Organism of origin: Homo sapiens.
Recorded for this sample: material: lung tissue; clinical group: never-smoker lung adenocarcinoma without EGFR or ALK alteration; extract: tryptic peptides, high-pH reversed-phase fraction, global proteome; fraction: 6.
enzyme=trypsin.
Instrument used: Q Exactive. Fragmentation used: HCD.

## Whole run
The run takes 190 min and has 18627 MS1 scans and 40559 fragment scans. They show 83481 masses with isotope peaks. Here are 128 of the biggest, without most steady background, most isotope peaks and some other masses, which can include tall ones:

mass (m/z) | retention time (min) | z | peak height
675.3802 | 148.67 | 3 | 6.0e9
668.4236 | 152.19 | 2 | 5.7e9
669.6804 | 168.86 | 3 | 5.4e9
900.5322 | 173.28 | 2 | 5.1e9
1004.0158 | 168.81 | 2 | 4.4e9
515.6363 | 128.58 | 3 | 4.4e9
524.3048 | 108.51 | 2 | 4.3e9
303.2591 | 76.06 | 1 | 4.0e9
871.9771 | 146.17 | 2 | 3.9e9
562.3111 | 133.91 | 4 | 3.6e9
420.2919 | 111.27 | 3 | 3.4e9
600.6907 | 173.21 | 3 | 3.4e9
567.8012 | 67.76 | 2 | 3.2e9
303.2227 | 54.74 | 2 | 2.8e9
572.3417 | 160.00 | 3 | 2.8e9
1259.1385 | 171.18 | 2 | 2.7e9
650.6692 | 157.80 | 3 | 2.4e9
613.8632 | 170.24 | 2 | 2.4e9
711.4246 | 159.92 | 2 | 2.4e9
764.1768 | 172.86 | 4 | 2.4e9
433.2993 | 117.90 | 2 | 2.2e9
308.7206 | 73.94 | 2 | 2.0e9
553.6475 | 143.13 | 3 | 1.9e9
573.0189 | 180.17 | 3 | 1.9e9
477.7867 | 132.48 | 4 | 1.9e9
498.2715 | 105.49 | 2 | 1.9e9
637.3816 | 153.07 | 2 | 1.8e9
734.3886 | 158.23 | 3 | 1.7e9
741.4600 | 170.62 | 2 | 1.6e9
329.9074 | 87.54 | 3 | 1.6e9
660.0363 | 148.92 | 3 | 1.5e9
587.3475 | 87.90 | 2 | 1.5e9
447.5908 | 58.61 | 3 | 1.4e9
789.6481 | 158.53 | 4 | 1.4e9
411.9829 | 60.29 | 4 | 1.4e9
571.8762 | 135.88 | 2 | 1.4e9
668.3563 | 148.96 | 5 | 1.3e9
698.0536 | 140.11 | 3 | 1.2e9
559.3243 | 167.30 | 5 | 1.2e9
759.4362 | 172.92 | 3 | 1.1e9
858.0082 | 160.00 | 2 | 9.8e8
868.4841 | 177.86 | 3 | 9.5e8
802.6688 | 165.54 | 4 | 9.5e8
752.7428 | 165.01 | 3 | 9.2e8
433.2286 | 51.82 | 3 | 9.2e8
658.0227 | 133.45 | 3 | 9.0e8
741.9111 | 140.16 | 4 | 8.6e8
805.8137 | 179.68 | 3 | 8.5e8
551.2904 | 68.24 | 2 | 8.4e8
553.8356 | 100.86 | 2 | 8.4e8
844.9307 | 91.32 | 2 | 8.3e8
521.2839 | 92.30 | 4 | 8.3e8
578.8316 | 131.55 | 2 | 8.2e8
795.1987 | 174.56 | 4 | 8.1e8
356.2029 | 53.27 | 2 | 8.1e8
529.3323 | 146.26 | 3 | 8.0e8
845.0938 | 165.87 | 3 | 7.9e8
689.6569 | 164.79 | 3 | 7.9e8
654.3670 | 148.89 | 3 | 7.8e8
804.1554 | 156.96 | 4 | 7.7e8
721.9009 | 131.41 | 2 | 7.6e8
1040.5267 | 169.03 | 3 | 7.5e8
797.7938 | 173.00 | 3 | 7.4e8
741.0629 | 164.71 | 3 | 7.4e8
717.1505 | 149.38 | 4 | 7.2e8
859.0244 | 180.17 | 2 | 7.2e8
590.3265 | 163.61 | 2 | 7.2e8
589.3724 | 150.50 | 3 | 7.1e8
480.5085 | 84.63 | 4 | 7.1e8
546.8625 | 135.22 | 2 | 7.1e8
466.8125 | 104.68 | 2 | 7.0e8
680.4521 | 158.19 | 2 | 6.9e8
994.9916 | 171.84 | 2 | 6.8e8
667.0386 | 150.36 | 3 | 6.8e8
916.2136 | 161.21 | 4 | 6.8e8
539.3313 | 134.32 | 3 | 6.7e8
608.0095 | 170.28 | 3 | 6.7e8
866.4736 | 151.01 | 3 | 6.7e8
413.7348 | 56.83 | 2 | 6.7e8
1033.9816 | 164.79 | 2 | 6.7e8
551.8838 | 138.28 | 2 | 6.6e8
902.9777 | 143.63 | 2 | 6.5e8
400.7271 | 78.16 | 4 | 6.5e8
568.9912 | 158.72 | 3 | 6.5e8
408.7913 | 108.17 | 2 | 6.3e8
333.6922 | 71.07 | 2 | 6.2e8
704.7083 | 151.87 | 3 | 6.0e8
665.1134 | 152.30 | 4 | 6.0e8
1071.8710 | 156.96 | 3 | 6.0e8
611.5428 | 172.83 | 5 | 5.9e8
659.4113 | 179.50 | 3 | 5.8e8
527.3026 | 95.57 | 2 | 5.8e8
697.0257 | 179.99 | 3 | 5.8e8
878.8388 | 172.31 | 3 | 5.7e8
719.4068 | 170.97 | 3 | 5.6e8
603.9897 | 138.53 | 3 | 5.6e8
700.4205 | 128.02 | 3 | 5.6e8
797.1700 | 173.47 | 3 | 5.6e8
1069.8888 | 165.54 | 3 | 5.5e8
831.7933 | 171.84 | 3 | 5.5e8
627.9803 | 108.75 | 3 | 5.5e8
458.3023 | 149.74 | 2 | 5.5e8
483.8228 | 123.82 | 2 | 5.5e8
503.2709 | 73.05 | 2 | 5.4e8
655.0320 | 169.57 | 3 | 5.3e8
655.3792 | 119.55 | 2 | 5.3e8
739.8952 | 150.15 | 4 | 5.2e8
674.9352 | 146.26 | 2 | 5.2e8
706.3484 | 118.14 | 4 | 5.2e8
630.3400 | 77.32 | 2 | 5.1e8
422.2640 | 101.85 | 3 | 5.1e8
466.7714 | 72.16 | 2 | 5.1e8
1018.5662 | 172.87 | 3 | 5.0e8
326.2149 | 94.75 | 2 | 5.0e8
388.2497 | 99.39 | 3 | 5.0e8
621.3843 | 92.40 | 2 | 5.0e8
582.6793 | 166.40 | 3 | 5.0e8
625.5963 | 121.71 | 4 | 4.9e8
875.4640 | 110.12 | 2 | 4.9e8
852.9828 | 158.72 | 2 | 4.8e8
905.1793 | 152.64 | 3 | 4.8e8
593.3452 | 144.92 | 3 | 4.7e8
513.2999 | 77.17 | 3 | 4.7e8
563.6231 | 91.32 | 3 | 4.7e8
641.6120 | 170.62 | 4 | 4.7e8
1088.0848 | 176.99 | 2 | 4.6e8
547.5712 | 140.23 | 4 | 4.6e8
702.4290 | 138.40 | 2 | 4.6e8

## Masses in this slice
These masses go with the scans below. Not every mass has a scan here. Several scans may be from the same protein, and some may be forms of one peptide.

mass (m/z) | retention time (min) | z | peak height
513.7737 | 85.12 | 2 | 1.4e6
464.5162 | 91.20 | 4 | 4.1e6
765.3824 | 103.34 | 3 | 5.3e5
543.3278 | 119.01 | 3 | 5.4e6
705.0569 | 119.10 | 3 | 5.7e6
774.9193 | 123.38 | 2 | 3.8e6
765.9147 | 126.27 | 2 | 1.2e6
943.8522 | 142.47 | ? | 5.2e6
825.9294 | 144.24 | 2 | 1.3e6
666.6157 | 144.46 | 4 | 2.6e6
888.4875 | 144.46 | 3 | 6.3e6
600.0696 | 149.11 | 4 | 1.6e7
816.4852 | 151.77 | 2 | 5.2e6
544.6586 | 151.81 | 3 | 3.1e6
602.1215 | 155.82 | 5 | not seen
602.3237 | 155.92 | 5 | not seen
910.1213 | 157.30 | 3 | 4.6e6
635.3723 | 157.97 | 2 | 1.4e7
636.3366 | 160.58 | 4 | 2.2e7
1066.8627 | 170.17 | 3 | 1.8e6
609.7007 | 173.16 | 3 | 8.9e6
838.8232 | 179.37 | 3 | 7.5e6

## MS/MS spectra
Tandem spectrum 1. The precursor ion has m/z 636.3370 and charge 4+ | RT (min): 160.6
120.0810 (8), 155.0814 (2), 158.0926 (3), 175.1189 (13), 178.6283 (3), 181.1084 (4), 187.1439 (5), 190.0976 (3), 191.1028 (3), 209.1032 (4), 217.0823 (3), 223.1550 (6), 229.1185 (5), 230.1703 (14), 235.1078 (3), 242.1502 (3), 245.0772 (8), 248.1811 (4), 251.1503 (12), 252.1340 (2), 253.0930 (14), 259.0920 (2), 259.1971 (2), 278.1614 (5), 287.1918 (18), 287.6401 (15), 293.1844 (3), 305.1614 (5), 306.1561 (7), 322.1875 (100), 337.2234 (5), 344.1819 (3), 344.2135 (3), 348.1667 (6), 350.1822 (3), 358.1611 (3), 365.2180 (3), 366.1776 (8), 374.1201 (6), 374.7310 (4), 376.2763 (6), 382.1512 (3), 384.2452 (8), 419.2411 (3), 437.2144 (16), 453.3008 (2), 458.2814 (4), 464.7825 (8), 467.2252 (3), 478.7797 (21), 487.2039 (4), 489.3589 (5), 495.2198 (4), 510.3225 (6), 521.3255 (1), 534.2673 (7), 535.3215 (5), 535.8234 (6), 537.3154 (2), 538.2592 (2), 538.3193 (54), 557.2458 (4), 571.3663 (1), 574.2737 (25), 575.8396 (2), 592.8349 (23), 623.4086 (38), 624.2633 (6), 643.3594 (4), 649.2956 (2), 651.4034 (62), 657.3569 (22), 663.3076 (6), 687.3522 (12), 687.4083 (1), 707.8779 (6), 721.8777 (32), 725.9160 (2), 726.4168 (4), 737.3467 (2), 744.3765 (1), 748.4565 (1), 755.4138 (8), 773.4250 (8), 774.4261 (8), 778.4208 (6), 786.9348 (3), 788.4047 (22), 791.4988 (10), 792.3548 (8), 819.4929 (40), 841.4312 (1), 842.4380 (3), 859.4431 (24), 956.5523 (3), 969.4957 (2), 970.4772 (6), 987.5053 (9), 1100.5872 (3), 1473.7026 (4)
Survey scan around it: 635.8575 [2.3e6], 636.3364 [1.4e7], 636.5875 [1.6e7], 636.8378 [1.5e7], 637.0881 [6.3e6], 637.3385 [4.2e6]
Labelled peaks:
y1	175.12
y2	322.19
y3	437.21
y4	574.27
y4++	287.64
y5	687.35
y5++	344.18
y6	788.40
y7	859.44
y8	987.51
y9	1100.59
y12	1473.70
y12++	737.35
b1	287.19
b2	384.25
b4	538.32
b5	651.40
b6	748.46
b7	819.49
b8	956.55
b8++	478.78
b9++	535.32
b10++	592.83
b11++	657.36
b12++	721.88
b13++	778.42
y1-NH3	158.09
y2-NH3	305.16
y4-NH3	557.25
y7-H2O	841.43
y8-H2O	969.50
y8-NH3	970.48
a1	259.20
a3	453.30
a4	510.32
a5	623.41
a7	791.50
internal PG	155.08
internal AH-CO	181.11
internal AH	209.10
internal DE-CO	217.08
internal HL-CO	223.16
internal LD	229.12
internal LQ	242.15
internal DE	245.08
internal HL	251.15
internal PPG	252.13
internal HD	253.09
internal EE	259.09
internal PAH	306.16
internal LDE	358.16
internal PPGL	365.22
internal HLD	366.18
internal DEE	374.12
internal LPAH	419.24
internal TLHD	467.23
internal LDEE	487.20
internal HLDE	495.22
internal PAHLD	534.27
internal PAHLDE	663.31
imm(F)	120.08
whole tag	230.17
b9++ isotope	535.82
Top candidate: [TMT6plex]-GPPGLPAHLDEELQATLHDFR (prob. 99%)
Protein: Pulmonary surfactant-associated protein A2 (SFTPA2, Q8IWL1) (or a close relative)

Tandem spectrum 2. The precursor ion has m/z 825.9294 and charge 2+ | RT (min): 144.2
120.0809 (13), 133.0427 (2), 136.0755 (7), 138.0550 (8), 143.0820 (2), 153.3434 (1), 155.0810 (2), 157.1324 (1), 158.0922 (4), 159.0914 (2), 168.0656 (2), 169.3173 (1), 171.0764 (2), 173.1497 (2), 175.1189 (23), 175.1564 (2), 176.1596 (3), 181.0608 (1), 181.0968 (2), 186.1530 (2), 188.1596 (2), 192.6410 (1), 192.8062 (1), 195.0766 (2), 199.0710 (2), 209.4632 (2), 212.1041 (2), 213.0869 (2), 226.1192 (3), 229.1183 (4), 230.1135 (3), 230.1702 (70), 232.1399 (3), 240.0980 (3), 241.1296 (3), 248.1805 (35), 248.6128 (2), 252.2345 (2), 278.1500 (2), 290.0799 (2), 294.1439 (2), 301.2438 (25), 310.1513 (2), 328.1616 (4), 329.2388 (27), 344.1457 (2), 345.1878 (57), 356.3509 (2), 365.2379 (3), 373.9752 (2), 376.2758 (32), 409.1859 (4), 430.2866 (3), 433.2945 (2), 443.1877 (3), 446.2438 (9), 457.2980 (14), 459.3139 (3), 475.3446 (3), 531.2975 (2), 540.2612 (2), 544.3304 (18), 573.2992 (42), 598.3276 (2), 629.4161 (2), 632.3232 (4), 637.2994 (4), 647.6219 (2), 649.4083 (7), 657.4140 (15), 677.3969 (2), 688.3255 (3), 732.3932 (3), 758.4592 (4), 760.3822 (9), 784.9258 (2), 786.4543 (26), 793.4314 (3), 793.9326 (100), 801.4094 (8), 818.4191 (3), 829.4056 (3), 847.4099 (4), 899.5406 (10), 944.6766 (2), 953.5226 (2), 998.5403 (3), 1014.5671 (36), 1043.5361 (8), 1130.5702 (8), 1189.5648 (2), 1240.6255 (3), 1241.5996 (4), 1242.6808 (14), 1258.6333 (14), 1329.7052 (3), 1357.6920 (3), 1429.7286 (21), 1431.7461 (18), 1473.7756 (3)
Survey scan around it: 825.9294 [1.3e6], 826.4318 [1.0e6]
Labelled peaks:
y1	175.12
y3	409.19
y5	637.30
b1	329.24
b2	457.30
b3	544.33
b4	657.41
b5	786.45
b6	899.54
b7	1014.57
b9	1242.68
b10	1329.71
y1-NH3	158.09
y3-CH4SO	345.19
y5-CH4SO	573.30
y6-CH4SO	688.33
y7-CH4SO	801.41
y9-CH4SO	1043.54
y10-CH4SO	1130.57
y11-CH4SO	1258.63
a1	301.24
a4	629.42
a5	758.46
precursor-CH4SO++	793.93
internal DLD	344.15
whole tag	230.17
Top candidate: [TMT6plex]-VQSLEIDLDSM[Oxidation]R (prob. 99%)
Protein: Keratin, type I cytoskeletal 18 (KRT18, P05783) (or a close relative)

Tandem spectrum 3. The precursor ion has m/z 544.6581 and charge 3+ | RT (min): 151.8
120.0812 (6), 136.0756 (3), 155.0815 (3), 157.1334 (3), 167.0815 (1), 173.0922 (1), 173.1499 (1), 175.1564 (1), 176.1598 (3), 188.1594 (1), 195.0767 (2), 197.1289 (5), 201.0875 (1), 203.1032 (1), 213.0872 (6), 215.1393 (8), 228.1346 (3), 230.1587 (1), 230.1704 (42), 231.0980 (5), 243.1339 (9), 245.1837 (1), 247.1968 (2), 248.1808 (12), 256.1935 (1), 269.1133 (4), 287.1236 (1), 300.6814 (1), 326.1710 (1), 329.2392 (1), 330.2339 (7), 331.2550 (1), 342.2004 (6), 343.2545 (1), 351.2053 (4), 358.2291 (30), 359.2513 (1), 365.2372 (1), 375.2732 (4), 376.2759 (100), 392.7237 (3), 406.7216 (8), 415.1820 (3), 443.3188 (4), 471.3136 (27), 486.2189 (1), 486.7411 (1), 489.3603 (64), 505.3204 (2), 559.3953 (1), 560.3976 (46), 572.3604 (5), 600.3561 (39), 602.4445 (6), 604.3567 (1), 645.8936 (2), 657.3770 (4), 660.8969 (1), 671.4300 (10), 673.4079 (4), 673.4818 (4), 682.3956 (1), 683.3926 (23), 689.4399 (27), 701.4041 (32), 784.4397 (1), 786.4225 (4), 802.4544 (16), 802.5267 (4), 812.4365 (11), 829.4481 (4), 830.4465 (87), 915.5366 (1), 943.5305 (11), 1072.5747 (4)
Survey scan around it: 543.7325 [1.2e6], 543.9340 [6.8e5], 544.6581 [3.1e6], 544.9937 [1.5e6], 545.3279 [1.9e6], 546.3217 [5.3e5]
Labelled peaks:
y1	376.28
y2	489.36
y2++	245.18
y3	560.40
y4	689.44
y5	802.53
b1	358.23
b2	471.31
b3	600.36
b4	701.40
b5	830.45
b6	943.53
b7	1072.57
y1-NH3	359.25
y4-H2O	671.43
b4-H2O	683.39
b5-H2O	812.44
a1	330.23
a2	443.32
a3	572.36
a4	673.41
a5	802.45
a6	915.54
internal EA-CO	173.09
internal EA	201.09
internal ET-CO	203.10
internal ET-H2O	213.09
internal LE-CO	215.14
internal ET	231.10
internal LE	243.13
whole tag	230.17
Top candidate: [TMT6plex]-QLETEIEALK[TMT6plex] (prob. 99%)
Protein: Keratin, type I cytoskeletal 18 (KRT18, P05783) (or a close relative)

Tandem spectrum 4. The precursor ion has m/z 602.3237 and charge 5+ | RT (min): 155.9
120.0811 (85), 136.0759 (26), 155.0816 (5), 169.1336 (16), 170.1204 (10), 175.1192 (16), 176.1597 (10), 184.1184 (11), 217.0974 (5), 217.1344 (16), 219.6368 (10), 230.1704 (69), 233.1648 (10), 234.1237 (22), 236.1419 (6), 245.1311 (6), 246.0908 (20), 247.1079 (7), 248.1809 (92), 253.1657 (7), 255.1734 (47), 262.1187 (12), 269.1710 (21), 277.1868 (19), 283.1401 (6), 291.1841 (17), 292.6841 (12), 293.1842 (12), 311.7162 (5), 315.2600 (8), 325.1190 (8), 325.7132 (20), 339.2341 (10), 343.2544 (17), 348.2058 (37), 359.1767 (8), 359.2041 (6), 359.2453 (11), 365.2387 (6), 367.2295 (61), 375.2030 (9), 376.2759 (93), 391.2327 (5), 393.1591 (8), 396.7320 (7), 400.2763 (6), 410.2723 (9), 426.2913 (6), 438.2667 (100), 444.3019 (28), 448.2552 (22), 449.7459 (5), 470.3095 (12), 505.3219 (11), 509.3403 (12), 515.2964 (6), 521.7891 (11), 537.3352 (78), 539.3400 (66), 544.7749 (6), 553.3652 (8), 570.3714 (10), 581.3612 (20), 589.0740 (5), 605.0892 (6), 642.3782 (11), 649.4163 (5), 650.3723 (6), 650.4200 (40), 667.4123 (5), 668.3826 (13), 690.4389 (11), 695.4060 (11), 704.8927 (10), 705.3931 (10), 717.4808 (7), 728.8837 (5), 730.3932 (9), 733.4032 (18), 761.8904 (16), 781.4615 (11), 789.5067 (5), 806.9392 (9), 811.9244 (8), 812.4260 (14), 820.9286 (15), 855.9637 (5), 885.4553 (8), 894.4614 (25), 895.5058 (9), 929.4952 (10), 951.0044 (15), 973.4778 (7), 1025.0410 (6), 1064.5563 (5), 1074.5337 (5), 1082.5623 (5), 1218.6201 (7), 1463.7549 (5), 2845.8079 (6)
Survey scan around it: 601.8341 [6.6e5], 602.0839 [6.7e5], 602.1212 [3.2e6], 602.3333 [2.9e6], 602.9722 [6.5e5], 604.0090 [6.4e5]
Labelled peaks:
y1	376.28
y2	539.34
y3	668.38
y6	929.50
y10++	728.88
b1	367.23
b1++	184.12
b2	438.27
b2++	219.64
b3	537.34
b3++	269.17
b4	650.42
b4++	325.71
b5	781.46
b5++	391.23
b6	895.51
b6++	448.26
b7++	521.79
y1-NH3	359.25
y3-H2O	650.37
a1	339.23
a2	410.27
a3	509.34
internal NF-CO	234.12
internal LM	245.13
internal MN	246.09
internal NF	262.12
internal LMN	359.18
internal NFL	375.20
internal MNF	393.16
imm(F)	120.08
imm(Y)	136.08
whole tag	230.17
Top candidate: [TMT6plex]-HAVLMNFLFTM[Oxidation]LREEGGFEYK[TMT6plex] with an M+1 precursor (prob. 90%)
Protein: Coatomer subunit gamma-1 (COPG1, Q9Y678)

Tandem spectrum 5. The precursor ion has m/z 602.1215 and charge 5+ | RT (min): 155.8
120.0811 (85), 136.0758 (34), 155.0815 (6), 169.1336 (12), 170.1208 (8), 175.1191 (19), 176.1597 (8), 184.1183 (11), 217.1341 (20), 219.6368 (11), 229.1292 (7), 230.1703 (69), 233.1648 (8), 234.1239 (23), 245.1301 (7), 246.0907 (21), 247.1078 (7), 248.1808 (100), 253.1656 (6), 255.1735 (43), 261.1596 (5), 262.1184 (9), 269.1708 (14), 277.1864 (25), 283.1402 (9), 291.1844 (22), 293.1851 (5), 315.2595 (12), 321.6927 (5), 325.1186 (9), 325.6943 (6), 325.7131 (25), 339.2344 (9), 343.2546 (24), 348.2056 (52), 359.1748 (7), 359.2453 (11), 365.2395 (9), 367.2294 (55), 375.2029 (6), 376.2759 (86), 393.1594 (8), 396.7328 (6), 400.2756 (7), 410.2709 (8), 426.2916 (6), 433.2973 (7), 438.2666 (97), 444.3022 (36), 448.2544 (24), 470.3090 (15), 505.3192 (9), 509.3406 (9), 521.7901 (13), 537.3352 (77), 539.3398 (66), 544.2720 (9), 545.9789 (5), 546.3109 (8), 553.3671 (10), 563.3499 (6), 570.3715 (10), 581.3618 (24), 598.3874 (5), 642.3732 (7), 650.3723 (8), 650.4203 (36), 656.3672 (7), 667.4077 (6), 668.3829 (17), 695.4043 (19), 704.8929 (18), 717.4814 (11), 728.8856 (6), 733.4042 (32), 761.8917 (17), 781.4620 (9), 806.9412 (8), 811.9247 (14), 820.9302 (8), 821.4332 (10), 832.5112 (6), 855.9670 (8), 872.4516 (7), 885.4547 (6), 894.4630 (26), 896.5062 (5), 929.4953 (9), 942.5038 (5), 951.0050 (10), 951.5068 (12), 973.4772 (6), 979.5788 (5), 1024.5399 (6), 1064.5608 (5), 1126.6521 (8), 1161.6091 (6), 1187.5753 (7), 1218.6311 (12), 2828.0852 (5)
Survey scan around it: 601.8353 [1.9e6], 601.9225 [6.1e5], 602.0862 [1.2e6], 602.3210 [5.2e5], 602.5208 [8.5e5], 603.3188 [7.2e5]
Labelled peaks:
y1	376.28
y2	539.34
y3	668.38
y6	929.50
y8	1187.58
y10++	728.89
b1	367.23
b1++	184.12
b2	438.27
b2++	219.64
b3	537.34
b3++	269.17
b4	650.42
b4++	325.71
b5	781.46
b6++	448.25
b7++	521.79
y1-NH3	359.25
y3-H2O	650.37
a1	339.23
a2	410.27
a3	509.34
internal FL-CO	233.16
internal NF-CO	234.12
internal LM	245.13
internal MN	246.09
internal FL	261.16
internal NF	262.12
internal LMN	359.17
internal NFL	375.20
internal MNF	393.16
imm(F)	120.08
imm(Y)	136.08
whole tag	230.17
Top candidate: [TMT6plex]-HAVLMNFLFTM[Oxidation]LREEGGFEYK[TMT6plex] (prob. 90%)
Protein: Coatomer subunit gamma-1 (COPG1, Q9Y678)

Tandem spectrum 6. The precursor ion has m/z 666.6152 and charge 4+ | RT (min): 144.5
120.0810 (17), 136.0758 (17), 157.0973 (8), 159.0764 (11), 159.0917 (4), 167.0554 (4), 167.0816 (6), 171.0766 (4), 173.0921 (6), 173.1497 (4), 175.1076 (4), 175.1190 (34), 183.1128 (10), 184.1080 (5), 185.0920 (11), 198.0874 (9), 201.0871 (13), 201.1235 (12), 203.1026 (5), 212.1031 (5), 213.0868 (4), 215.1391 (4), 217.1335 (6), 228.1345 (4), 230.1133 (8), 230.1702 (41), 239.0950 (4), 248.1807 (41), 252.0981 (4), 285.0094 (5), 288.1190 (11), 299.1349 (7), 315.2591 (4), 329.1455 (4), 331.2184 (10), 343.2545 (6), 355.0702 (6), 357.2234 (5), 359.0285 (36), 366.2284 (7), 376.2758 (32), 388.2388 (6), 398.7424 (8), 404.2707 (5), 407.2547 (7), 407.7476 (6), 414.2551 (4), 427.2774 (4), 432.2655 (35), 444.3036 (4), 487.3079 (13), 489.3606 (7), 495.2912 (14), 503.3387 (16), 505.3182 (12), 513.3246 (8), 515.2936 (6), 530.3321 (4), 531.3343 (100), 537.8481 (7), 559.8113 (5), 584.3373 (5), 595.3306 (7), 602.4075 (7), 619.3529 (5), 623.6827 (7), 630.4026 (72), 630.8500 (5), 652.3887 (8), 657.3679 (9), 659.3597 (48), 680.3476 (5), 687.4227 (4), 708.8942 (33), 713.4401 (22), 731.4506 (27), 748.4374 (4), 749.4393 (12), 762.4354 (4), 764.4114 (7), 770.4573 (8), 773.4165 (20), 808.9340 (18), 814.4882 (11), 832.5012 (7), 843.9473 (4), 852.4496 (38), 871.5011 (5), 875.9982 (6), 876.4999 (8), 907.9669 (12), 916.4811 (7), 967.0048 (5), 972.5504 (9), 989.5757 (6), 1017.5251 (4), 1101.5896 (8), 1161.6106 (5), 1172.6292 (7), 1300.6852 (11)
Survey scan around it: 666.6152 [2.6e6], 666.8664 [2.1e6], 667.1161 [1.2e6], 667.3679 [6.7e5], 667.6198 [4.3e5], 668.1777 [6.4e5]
Labelled peaks:
y1	175.12
y3	444.30
y8	989.58
y8++	495.29
y9++	559.81
y10++	595.33
y11++	630.85
y12++	659.36
y13++	708.89
y14++	773.42
y15++	808.93
y16++	852.45
y17++	916.48
y18++	967.00
y19++	1017.53
b1	331.22
b2	432.27
b3	531.33
b4	630.40
b5	731.45
b6	832.50
y3-NH3	427.28
y5-NH3	657.37
y6-NH3	770.46
y7-NH3	871.50
y8-NH3	972.55
y10-NH3	1172.63
y12-NH3	1300.69
y14-H2O++	764.41
y17-NH3++	907.97
b2-H2O	414.26
b3-H2O	513.32
b5-H2O	713.44
b6-H2O	814.49
b9-NH3	1101.59
a2	404.27
a3	503.34
a4	602.41
internal VG	157.10
internal SA	159.08
internal AE-CO	173.09
internal TT-CO	175.11
internal TV-H2O	183.11
internal TT-H2O	185.09
internal AE	201.09
internal TV	201.12
internal TT	203.10
internal TQ-H2O	212.10
internal TL	215.14
internal VGA	228.13
internal TQ	230.11
internal SAE	288.12
internal GAAE	329.15
whole tag	230.17
Top candidate: [TMT6plex]-TTVVTTQSAEVGAAETTLTELRR (prob. 99%)
Protein: Keratin, type I cytoskeletal 18 (KRT18, P05783) (or a close relative)

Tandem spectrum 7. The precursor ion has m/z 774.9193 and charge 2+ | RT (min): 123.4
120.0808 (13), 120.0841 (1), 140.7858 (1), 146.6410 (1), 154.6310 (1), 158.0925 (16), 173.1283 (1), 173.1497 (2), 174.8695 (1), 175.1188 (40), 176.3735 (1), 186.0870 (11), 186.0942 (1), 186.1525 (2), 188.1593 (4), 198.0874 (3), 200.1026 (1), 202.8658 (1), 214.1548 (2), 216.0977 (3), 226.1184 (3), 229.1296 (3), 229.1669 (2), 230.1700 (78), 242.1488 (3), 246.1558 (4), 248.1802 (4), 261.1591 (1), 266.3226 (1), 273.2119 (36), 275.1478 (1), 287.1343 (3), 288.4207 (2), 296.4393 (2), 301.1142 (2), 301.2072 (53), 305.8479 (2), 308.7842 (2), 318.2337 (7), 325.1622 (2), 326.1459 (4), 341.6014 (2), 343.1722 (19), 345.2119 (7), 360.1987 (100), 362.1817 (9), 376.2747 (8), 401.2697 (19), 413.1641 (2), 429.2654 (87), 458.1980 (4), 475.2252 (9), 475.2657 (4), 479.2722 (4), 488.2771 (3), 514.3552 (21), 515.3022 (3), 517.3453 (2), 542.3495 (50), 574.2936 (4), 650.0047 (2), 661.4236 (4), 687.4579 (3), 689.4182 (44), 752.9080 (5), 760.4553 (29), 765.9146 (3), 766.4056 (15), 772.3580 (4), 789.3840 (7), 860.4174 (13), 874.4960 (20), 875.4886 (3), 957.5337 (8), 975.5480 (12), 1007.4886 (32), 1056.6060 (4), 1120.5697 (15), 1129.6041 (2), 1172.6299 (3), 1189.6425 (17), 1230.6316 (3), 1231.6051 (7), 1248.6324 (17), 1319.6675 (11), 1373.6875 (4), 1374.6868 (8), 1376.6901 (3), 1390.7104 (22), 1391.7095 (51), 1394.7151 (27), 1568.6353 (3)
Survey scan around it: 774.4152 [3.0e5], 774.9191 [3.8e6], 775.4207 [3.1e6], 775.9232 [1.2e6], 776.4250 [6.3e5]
Labelled peaks:
y1	175.12
y2	246.16
y3	360.20
y4	475.23
y5	574.29
y7	789.38
y8	860.42
y9	1007.49
y10	1120.57
y11	1248.63
b1	301.21
b2	429.27
b3	542.35
b4	689.42
b5	760.46
b6	874.50
b7	975.55
b9	1189.64
y1-NH3	158.09
y2-NH3	229.13
y3-NH3	343.17
y4-NH3	458.20
y7-NH3	772.36
y11-H2O	1230.63
y11-NH3	1231.61
b7-H2O	957.53
b8-H2O	1056.61
a1	273.21
a2	401.27
a3	514.36
a4	661.42
precursor-H2O++	765.91
precursor-NH3++	766.41
internal AN	186.09
internal NT-H2O	198.09
internal QI-CO	214.15
internal NT	216.10
internal QI	242.15
internal IF	261.16
internal ANT	287.13
internal DNA	301.11
imm(F)	120.08
whole tag	230.17
Top candidate: [TMT6plex]-AQIFANTVDNAR (prob. 99%)
Protein: Keratin, type I cytoskeletal 18 (KRT18, P05783) (or a close relative)

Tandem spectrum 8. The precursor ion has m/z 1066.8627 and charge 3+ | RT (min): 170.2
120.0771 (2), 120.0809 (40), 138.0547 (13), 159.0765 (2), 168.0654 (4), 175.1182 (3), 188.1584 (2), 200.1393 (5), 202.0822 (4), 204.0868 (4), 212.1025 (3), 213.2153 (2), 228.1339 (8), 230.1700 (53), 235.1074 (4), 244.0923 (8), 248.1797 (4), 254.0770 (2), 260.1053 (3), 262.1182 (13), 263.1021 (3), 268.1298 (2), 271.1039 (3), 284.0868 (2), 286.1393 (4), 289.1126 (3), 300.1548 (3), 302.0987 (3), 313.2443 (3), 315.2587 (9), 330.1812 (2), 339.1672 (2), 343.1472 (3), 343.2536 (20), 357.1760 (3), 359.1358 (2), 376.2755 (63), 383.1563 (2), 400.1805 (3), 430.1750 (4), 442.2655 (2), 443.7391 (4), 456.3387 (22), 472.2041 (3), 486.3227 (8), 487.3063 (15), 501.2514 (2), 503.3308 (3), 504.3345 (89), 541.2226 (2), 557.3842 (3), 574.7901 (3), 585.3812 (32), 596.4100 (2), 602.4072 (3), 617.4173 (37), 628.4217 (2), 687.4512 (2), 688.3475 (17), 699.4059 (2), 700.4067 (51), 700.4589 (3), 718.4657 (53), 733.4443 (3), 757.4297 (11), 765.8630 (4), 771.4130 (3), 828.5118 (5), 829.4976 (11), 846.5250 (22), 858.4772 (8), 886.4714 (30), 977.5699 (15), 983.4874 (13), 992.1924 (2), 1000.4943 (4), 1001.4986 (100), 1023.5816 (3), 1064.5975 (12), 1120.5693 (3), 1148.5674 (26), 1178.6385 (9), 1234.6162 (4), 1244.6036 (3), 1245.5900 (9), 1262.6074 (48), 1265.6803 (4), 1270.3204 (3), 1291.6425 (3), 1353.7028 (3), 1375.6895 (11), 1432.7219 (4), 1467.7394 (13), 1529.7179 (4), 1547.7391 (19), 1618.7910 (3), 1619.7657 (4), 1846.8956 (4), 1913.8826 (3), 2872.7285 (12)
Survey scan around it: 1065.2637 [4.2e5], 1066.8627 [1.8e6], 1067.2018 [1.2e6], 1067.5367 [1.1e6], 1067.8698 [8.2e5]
Labelled peaks:
y1	376.28
y2	504.33
y3	617.42
y4	718.47
y5	846.53
y6	977.57
y7	1064.60
y8	1178.64
y9	1265.68
y11	1467.74
b1	343.25
b2	456.34
b3	585.38
b4	700.41
b5	757.43
b6	886.47
b7	1001.50
b8	1148.57
b9	1262.61
b10	1375.69
b11	1432.72
b12	1547.74
b13	1618.79
b15	1846.90
y2-H2O	486.32
y2-NH3	487.31
y4-H2O	700.46
y5-H2O	828.51
y5-NH3	829.50
b7-H2O	983.49
b9-H2O	1244.60
b9-NH3	1245.59
b12-H2O	1529.72
a1	315.26
a3	557.38
a6	858.48
a8	1120.57
a9	1234.62
internal NL-CO	200.14
internal SN	202.08
internal NL	228.13
internal DF-CO	235.11
internal GDA	244.09
internal MQ	260.11
internal FN	262.12
internal DF	263.10
internal SSN-H2O	271.10
internal EDG-H2O	284.09
internal LGD	286.14
internal SSN	289.11
internal DAL	300.15
internal EDG	302.10
internal LGDA	357.18
internal NLGD	400.18
imm(F)	120.08
whole tag	230.17
Top candidate: [TMT6plex]-LLEDGEDFNLGDALDSSNSMQTIQK[TMT6plex] (prob. 99%)
Protein: Keratin, type I cytoskeletal 18 (KRT18, P05783) (or a close relative)

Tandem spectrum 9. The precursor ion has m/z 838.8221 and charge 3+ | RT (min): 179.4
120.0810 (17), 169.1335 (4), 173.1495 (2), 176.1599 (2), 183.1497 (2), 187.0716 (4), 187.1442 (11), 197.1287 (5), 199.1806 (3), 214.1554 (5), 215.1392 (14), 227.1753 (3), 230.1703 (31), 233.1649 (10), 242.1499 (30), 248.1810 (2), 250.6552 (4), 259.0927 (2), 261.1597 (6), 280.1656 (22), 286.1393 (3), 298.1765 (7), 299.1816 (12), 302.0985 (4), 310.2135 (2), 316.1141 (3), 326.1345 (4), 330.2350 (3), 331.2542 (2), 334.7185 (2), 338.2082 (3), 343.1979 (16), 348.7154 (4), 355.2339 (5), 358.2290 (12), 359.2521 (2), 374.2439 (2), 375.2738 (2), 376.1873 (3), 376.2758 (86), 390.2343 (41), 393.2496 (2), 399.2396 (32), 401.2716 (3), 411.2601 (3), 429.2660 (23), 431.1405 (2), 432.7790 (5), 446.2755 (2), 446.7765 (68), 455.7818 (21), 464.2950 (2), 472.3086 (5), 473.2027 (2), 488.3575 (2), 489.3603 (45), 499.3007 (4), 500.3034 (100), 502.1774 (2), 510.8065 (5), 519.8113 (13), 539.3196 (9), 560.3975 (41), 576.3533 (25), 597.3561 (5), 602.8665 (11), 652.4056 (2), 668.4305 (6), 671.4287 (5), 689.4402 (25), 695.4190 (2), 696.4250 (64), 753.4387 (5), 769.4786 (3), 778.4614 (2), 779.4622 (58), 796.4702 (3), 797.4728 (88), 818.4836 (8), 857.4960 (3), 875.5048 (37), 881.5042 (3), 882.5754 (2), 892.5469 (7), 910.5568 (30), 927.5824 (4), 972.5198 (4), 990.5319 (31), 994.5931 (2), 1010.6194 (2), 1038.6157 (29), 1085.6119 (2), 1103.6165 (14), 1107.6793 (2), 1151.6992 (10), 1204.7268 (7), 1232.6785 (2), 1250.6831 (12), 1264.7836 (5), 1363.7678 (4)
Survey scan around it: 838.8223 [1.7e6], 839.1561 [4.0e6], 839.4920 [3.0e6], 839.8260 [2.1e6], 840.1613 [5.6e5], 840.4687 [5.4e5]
Labelled peaks:
y1	376.28
y2	489.36
y3	560.40
y4	689.44
y5	818.48
y6	875.50
y7	990.53
y8	1103.62
y9	1250.68
y10	1363.77
b1	358.23
b2	429.27
b3	500.30
b4	597.36
b5	696.43
b6	797.47
b7	910.56
b8	1038.62
b9	1151.70
b10	1264.78
y1-NH3	359.25
y4-H2O	671.43
y6-H2O	857.50
y7-H2O	972.52
y8-H2O	1085.61
y9-H2O	1232.68
b2-H2O	411.26
b6-H2O	779.46
b7-H2O	892.55
a1	330.24
a2	401.27
a3	472.31
a5	668.43
a6	769.48
a8	1010.62
internal PV-CO	169.13
internal GE	187.07
internal TL-CO	187.14
internal PV	197.13
internal LL-CO	199.18
internal LQ-CO	214.16
internal TL	215.14
internal LL	227.18
internal LF-CO	233.16
internal LQ	242.15
internal EE	259.09
internal LF	261.16
internal PVT-H2O	280.17
internal LDG	286.14
internal PVT	298.18
internal DGE	302.10
internal GEE	316.11
internal TLQ	343.20
internal LQL	355.23
internal LLF	374.24
internal FLD	376.19
internal DGEE	431.14
internal PVTLQ	539.32
internal PVTLQL	652.41
imm(F)	120.08
whole tag	230.17
Top candidate: [TMT6plex]-QAAPVTLQLLFLDGEEALK[TMT6plex] (prob. 99%)
Protein: Glutaminyl-peptide cyclotransferase-like protein (QPCTL, Q9NXS2)

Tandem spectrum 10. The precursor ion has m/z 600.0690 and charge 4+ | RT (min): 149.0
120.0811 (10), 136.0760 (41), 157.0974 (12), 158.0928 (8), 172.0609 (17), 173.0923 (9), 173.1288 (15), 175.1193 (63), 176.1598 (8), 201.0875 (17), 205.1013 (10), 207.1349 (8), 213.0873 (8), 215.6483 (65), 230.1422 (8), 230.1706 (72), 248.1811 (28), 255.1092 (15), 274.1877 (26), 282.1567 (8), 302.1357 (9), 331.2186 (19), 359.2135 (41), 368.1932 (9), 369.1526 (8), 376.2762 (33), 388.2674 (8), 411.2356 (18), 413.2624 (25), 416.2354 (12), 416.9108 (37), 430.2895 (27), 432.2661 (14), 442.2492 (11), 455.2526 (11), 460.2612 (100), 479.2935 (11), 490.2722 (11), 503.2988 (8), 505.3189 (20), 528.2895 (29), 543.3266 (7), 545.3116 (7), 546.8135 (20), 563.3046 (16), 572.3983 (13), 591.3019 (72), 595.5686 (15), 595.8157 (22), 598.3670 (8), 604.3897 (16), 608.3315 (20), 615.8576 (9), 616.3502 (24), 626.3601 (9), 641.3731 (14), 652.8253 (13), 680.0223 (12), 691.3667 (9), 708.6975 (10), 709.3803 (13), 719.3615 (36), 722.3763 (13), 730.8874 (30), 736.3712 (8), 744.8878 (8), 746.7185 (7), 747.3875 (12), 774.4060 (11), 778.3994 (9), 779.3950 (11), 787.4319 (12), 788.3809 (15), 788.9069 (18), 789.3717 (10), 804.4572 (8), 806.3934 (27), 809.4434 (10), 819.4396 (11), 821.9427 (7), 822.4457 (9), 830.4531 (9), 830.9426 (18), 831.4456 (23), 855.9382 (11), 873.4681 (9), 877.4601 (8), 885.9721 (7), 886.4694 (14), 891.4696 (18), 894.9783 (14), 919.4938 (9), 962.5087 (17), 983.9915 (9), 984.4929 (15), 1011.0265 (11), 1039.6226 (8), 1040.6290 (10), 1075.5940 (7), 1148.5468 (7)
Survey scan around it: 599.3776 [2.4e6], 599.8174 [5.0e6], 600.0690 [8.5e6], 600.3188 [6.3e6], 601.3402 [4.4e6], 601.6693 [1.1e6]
Labelled peaks:
y1	175.12
y2	274.19
y3	430.29
y3++	215.65
y4	545.31
y6++	411.24
y8++	490.27
y9++	546.81
y10+++	416.91
y11+++	455.25
y17+++	680.02
b1	359.21
b2	460.26
b3	591.30
b4	719.36
b5	806.39
b8	1148.55
b9++	652.83
b11++	744.89
b15++	983.99
y1-NH3	158.09
y3-NH3	413.26
y3-NH3++	207.13
y4-NH3	528.29
y5-NH3	641.37
y7-NH3	891.47
y8-NH3	962.51
y9-NH3	1075.59
y10-H2O++	615.86
y10-NH3++	616.35
y12-NH3++	730.89
y13-NH3++	787.43
y14-H2O++	830.45
y14-NH3++	830.94
y15-NH3++	894.98
y17-NH3++	1011.03
b2-H2O	442.25
b5-H2O	788.38
b5-NH3	789.37
b11-NH3++	736.37
b12-H2O++	779.40
a1	331.22
a2	432.27
a3	563.30
a4	691.37
a5	778.40
precursor-NH3++++	595.57
imm(Y)	136.08
whole tag	230.17
precursor-NH3++++ isotope	595.82
y14-NH3++ isotope	831.45
b15++ isotope	984.49
Top candidate: [TMT6plex]-ETMQSLNDRLASYLDRVR with an M+1 precursor (prob. 99%)
Protein: Keratin, type I cytoskeletal 18 (KRT18, P05783) (or a close relative)

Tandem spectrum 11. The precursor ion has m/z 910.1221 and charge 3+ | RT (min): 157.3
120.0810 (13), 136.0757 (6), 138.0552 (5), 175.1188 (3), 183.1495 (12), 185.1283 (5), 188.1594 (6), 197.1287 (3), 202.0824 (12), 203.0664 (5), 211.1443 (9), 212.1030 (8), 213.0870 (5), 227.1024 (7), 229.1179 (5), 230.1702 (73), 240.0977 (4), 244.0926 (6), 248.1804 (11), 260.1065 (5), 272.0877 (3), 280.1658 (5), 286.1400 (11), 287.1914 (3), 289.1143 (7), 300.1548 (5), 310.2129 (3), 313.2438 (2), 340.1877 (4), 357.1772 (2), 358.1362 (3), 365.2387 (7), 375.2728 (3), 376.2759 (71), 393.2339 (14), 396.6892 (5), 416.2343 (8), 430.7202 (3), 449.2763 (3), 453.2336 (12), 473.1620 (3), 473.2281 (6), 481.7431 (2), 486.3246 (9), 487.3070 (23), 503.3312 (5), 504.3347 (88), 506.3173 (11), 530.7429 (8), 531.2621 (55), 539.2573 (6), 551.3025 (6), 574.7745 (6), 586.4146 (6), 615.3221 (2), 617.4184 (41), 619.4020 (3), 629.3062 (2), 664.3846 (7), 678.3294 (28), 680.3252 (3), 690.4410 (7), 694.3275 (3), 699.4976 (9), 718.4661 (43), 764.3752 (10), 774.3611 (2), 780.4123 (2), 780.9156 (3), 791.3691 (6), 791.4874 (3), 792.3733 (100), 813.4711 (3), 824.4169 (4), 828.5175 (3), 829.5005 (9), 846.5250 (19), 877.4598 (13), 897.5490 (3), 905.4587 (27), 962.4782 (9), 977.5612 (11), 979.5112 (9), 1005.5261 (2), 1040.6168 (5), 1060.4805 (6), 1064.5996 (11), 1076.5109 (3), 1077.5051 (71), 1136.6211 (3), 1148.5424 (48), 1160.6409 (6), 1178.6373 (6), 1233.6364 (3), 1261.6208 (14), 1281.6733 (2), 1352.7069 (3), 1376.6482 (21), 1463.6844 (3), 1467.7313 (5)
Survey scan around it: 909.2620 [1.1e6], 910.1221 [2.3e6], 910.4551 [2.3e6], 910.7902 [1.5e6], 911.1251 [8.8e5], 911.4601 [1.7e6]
Against scan 8, the neutral mass is about 470.22 Da lighter. The peaks in common include scan 8's y2, y3, y4, y5, y6, y7, y8 and y11. Shifted by that mass: scan 8's b8 to 678.33 (b4 here), b9 to 792.37 (b5 here), b10 to 905.46 (b6 here), b11 to 962.48 (b7 here), b12 to 1077.51 (b8 here).
Labelled peaks:
y1	376.28
y2	504.33
y3	617.42
y4	718.47
y5	846.53
y6	977.56
y7	1064.60
y8	1178.64
y10	1352.71
y11	1467.73
b1	287.19
b2	416.23
b3	531.26
b4	678.33
b5	792.37
b6	905.46
b7	962.48
b8	1077.51
b9	1148.54
b10	1261.62
b11	1376.65
b12	1463.68
y2-H2O	486.32
y2-NH3	487.31
y5-H2O	828.52
y5-NH3	829.50
b5-H2O	774.36
b8-NH3	1060.48
a5	764.38
a6	877.46
a10	1233.64
internal AL	185.13
internal SN	202.08
internal DS	203.07
internal LD	229.12
internal GDA	244.09
internal MQ	260.11
internal LGD	286.14
internal SSN	289.11
internal DAL	300.15
internal LGDA	357.18
imm(F)	120.08
whole tag	230.17
Top candidate: [TMT6plex]-GEDFNLGDALDSSNSMQTIQK[TMT6plex] (prob. 99%)
Protein: Keratin, type I cytoskeletal 18 (KRT18, P05783) (or a close relative)

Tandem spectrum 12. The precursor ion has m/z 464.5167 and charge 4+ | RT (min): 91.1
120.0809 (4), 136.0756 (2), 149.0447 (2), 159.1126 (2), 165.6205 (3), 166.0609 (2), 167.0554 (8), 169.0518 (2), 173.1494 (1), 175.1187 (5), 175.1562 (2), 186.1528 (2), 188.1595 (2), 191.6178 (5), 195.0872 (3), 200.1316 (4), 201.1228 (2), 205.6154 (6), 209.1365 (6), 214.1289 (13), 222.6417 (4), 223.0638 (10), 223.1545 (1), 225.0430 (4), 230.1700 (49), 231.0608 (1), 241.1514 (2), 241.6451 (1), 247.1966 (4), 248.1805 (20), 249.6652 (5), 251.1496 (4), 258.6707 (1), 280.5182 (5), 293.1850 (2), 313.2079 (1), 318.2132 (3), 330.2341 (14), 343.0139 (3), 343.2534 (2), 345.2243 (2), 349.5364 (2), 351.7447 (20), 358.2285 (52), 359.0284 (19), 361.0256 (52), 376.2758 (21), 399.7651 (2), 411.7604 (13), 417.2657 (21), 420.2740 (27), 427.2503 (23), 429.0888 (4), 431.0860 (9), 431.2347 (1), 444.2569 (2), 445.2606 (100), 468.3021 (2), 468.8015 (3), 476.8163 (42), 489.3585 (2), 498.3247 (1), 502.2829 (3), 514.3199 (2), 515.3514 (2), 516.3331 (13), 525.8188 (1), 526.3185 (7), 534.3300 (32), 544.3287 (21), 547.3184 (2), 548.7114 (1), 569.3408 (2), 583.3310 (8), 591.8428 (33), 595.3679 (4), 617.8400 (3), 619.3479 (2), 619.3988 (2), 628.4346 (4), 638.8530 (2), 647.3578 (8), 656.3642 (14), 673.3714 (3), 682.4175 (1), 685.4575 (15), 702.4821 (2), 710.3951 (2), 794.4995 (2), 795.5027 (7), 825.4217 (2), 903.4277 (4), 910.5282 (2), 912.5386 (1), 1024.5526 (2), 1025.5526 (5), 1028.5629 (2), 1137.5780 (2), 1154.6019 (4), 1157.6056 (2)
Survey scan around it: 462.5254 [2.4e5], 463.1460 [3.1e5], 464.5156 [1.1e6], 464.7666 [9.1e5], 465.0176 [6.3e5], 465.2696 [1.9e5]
Labelled peaks:
y1	376.28
y4	702.48
y4++	351.74
y5++	420.27
y5+++	280.52
y6++	476.82
y6+++	318.21
y7++	534.33
y8++	591.84
y9++	656.36
b1	358.23
b2	445.26
b3	544.33
b4	673.37
b6	903.43
y2-NH3	515.35
y3-NH3	628.43
y4-NH3	685.46
y5-NH3++	411.76
y6-NH3++	468.30
y7-NH3++	525.82
y8-NH3++	583.33
y9-H2O++	647.36
b2-H2O	427.25
b3-H2O	526.32
a1	330.23
a2	417.27
a3	516.33
internal HG	195.09
internal IH-CO	223.15
internal N[Deamidated]D	231.06
internal IH	251.15
whole tag	230.17
Top candidate: [TMT6plex]-QSVEN[Deamidated]DIHGLRK[TMT6plex] (prob. 99%)
Protein: Keratin, type I cytoskeletal 18 (KRT18, P05783) (or a close relative)

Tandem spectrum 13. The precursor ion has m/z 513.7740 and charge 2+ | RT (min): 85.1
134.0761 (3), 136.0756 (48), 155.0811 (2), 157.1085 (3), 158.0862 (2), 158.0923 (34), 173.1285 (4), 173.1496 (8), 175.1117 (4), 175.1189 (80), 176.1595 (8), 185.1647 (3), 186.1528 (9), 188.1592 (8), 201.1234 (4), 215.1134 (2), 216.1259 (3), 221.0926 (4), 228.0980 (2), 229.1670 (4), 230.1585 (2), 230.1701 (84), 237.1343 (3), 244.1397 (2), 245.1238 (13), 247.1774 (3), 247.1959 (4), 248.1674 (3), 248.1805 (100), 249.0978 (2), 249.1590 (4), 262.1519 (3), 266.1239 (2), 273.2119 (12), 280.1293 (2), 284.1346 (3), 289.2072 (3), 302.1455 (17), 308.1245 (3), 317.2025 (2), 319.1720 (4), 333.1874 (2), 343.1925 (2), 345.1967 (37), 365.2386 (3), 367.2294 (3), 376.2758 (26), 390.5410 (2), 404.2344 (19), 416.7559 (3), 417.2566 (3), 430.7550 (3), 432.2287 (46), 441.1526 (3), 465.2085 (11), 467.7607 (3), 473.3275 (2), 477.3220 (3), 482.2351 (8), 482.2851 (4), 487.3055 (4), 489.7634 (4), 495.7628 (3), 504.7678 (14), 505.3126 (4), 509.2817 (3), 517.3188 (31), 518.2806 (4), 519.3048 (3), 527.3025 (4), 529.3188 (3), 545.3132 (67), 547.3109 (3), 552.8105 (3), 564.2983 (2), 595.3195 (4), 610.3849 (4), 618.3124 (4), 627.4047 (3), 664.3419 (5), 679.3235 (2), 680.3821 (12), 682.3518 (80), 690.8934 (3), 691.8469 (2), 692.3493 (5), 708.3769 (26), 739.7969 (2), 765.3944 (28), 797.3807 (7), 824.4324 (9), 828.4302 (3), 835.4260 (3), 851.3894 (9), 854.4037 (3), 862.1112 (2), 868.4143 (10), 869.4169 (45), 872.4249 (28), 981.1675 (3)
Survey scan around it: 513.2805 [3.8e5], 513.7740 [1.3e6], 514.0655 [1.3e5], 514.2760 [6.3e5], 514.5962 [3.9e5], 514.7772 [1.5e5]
Labelled peaks:
y1	175.12
y2	262.15
y3	319.17
y4	482.24
y5	595.32
y6	682.35
b1	345.20
b2	432.23
b3	545.31
b4	708.38
b5	765.39
y1-H2O	157.11
y1-NH3	158.09
y2-H2O	244.14
y2-NH3	245.12
y3-NH3	302.15
y4-NH3	465.21
y6-H2O	664.34
b3-H2O	527.30
a1	317.20
a2	404.23
a3	517.32
a4	680.38
precursor-H2O++	504.77
internal SL-CO	173.13
internal SL	201.12
internal YG	221.09
internal YGS	308.12
imm(Y)	136.08
whole tag	230.17
Top candidate: [TMT6plex]-DSLYGSR (prob. 99%)
Protein: Glutaminyl-peptide cyclotransferase-like protein (QPCTL, Q9NXS2) (or a close relative)

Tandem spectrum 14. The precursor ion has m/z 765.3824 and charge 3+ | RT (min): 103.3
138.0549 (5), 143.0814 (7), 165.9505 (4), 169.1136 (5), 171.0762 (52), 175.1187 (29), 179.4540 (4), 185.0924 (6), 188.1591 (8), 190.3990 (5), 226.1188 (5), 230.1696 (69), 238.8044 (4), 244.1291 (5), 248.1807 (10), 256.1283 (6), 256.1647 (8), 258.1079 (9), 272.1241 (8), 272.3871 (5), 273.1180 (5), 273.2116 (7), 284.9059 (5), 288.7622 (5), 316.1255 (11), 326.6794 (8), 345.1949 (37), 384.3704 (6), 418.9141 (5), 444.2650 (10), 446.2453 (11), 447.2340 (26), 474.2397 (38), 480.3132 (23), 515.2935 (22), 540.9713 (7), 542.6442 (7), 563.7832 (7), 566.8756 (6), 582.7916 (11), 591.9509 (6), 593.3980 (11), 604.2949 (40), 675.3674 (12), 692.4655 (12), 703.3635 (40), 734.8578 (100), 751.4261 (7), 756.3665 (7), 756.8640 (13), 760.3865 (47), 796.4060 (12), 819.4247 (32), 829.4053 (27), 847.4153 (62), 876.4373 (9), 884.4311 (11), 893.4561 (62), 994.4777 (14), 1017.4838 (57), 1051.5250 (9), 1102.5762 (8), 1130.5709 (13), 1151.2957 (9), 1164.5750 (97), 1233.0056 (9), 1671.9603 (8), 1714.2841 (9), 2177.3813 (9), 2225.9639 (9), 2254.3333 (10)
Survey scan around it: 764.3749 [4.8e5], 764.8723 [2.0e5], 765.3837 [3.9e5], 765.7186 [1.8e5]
Labelled peaks:
y1	175.12
y5	515.29
y6++	326.68
y8	796.41
y9	893.46
y9++	447.23
y11	1051.53
y12	1164.58
y12++	582.79
b1	345.19
b2	444.27
b3	604.29
b4	703.36
b5	760.39
b6	847.42
b8	1017.48
b9	1130.57
y9-NH3	876.44
b6-H2O	829.41
a4	675.37
a6	819.42
a9	1102.58
internal P[Oxidation]G-CO	143.08
internal P[Oxidation]G	171.08
internal VGS-H2O	226.12
internal VGS	244.13
internal GTP	256.13
internal GSP[Oxidation]	258.11
internal P[Oxidation]GT	272.12
whole tag	230.17
Top candidate: [TMT6plex]-DVC[Carbamidomethyl]VGSP[Oxidation]GIP[Oxidation]GTPGSHGLP[Oxidation]GR (prob. 75%)
Protein: Pulmonary surfactant-associated protein A2 (SFTPA2, Q8IWL1) (or a close relative), if the peptide is right

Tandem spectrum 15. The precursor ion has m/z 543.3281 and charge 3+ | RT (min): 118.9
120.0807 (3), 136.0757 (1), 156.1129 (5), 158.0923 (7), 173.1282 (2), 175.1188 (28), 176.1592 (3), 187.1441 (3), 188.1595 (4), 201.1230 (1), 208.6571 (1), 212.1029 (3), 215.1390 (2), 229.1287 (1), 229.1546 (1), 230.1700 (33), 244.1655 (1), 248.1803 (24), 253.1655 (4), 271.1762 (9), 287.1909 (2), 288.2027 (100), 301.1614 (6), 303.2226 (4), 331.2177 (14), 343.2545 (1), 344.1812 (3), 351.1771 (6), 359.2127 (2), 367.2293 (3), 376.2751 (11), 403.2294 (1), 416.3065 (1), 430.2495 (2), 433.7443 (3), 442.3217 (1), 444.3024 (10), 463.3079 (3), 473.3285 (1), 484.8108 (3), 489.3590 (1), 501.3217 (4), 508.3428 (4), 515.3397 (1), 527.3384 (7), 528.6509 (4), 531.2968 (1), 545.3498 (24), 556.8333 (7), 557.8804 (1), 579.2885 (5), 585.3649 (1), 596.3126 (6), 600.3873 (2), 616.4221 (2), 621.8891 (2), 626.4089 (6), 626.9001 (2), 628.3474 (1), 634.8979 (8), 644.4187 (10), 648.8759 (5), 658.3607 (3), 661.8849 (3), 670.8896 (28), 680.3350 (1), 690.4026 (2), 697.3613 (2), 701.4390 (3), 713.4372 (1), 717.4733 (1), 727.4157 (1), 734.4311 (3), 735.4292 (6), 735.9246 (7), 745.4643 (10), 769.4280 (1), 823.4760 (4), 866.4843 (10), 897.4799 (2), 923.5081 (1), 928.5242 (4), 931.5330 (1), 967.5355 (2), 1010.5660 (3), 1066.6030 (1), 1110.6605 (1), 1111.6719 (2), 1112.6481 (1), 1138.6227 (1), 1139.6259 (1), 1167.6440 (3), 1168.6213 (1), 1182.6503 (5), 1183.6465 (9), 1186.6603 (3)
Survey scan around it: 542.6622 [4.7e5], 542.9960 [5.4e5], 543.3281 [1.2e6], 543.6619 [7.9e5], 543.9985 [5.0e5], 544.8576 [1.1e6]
Labelled peaks:
y1	175.12
y2	288.20
y3	403.23
b1	331.22
b2	444.30
b3	545.35
b4	644.42
b5	745.46
b8++	556.83
b10++	670.89
y1-NH3	158.09
y2-NH3	271.18
y6-NH3	769.43
y7-NH3	866.48
y7-NH3++	433.74
y8-NH3	967.54
y9-NH3	1066.60
y10-NH3	1167.64
b3-H2O	527.34
b4-H2O	626.41
b10-H2O++	661.88
a1	303.22
a2	416.31
a4	616.42
a5	717.47
internal TV-CO	173.13
internal IT-CO	187.14
internal TV	201.12
internal PN	212.10
internal IT	215.14
internal PNRID	596.31
whole tag	230.17
Top candidate: [TMT6plex]-TITVTPNRIDLR (prob. 99%)
Protein: Integrin alpha-6 (ITGA6, P23229)

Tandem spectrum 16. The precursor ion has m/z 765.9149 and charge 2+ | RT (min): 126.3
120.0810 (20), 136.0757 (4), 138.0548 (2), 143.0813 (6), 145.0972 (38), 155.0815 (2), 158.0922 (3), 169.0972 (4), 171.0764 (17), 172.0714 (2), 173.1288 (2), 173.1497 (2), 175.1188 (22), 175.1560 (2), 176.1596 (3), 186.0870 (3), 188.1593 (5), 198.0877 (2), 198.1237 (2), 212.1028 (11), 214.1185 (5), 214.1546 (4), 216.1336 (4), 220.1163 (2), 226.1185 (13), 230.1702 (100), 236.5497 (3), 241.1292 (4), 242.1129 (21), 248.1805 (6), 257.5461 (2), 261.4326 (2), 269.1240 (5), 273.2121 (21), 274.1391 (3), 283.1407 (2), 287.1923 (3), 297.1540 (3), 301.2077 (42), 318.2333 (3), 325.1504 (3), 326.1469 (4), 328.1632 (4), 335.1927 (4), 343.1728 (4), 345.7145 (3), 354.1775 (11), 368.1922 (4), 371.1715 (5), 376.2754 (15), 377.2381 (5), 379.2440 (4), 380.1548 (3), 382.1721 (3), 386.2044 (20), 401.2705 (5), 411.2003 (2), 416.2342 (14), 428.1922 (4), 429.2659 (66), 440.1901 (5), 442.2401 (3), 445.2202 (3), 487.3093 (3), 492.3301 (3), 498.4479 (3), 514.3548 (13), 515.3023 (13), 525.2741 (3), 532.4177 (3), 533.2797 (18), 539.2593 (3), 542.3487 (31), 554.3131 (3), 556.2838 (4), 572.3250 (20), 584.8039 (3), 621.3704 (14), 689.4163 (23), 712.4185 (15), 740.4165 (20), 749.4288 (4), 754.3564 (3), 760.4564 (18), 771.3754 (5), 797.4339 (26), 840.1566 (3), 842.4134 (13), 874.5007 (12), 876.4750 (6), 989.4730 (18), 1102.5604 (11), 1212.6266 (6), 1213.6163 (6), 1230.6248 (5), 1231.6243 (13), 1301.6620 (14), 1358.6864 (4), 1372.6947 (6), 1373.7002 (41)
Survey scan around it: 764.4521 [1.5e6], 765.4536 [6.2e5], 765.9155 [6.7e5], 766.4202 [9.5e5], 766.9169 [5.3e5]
Compared with scan 7, this peptide measures about 18.01 Da lighter. Recurring here: that scan's b1, b2, b3, b4, b5, b6 and y1. Moved by the same mass: that scan's y5 to 556.28, y7 to 771.38, y8 to 842.41, y9 to 989.47, y10 to 1102.56.
Labelled peaks:
y1	175.12
y5	556.28
y7	771.38
y8	842.41
y9	989.47
y10	1102.56
y11	1230.62
b1	301.21
b2	429.27
b3	542.35
b4	689.42
b5	760.46
b6	874.50
y1-NH3	158.09
y3-NH3	343.17
y4-NH3	440.19
y5-NH3	539.26
y7-NH3	754.36
a1	273.21
a2	401.27
a3	514.35
internal VD[Dehydrated]NA	382.17
internal ANTV	386.20
imm(F)	120.08
whole tag	230.17
Top candidate: [TMT6plex]-AQIFANTVD[Dehydrated]NAR (prob. 90%)
Protein: Keratin, type I cytoskeletal 18 (KRT18, P05783) (or a close relative)

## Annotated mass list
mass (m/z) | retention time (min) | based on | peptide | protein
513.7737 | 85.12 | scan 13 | [TMT6plex]-DSLYGSR | QPCTL (or a close relative)
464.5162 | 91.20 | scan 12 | [TMT6plex]-QSVEN[Deamidated]DIHGLRK[TMT6plex] | KRT18 (or a close relative)
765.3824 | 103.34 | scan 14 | [TMT6plex]-DVC[Carbamidomethyl]VGSP[Oxidation]GIP[Oxidation]GTPGSHGLP[Oxidation]GR (uncertain) | SFTPA2 (or a close relative), if the peptide is right
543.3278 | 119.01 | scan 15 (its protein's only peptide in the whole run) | [TMT6plex]-TITVTPNRIDLR | ITGA6 (rests on one peptide)
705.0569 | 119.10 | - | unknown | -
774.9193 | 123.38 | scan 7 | [TMT6plex]-AQIFANTVDNAR | KRT18 (or a close relative)
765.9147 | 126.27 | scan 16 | [TMT6plex]-AQIFANTVD[Dehydrated]NAR | KRT18 (or a close relative)
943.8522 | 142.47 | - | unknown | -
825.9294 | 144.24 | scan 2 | [TMT6plex]-VQSLEIDLDSM[Oxidation]R | KRT18 (or a close relative)
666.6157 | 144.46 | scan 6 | [TMT6plex]-TTVVTTQSAEVGAAETTLTELRR | KRT18 (or a close relative)
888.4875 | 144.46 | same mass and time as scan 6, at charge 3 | [TMT6plex]-TTVVTTQSAEVGAAETTLTELRR | KRT18 (or a close relative)
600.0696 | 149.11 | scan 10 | [TMT6plex]-ETMQSLNDRLASYLDRVR with an M+1 precursor | KRT18 (or a close relative)
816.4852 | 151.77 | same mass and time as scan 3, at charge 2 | [TMT6plex]-QLETEIEALK[TMT6plex] | KRT18 (or a close relative)
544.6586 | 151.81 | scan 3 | [TMT6plex]-QLETEIEALK[TMT6plex] | KRT18 (or a close relative)
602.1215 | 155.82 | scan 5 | [TMT6plex]-HAVLMNFLFTM[Oxidation]LREEGGFEYK[TMT6plex] | COPG1
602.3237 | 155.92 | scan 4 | [TMT6plex]-HAVLMNFLFTM[Oxidation]LREEGGFEYK[TMT6plex] with an M+1 precursor | COPG1
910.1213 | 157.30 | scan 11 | [TMT6plex]-GEDFNLGDALDSSNSMQTIQK[TMT6plex] | KRT18 (or a close relative)
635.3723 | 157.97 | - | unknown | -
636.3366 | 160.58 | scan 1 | [TMT6plex]-GPPGLPAHLDEELQATLHDFR | SFTPA2 (or a close relative)
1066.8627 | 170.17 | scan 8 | [TMT6plex]-LLEDGEDFNLGDALDSSNSMQTIQK[TMT6plex] | KRT18 (or a close relative)
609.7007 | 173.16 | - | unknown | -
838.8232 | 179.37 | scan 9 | [TMT6plex]-QAAPVTLQLLFLDGEEALK[TMT6plex] | QPCTL

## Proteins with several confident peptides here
- Scans 2, 3, 6, 7, 8, 10, 11, 12 and 16: 8 peptides of Keratin, type I cytoskeletal 18 (KRT18, P05783). These scans cover residues 82-99, 138-149, 176-187, 198-207, 279-301, 303-314 and 383-407 of its 430 residues.
- Scans 9 and 13: 2 peptides of Glutaminyl-peptide cyclotransferase-like protein (QPCTL, Q9NXS2). These scans cover residues 211-229 and 235-241 of its 382 residues. 1 of the peptides could also come from a close relative.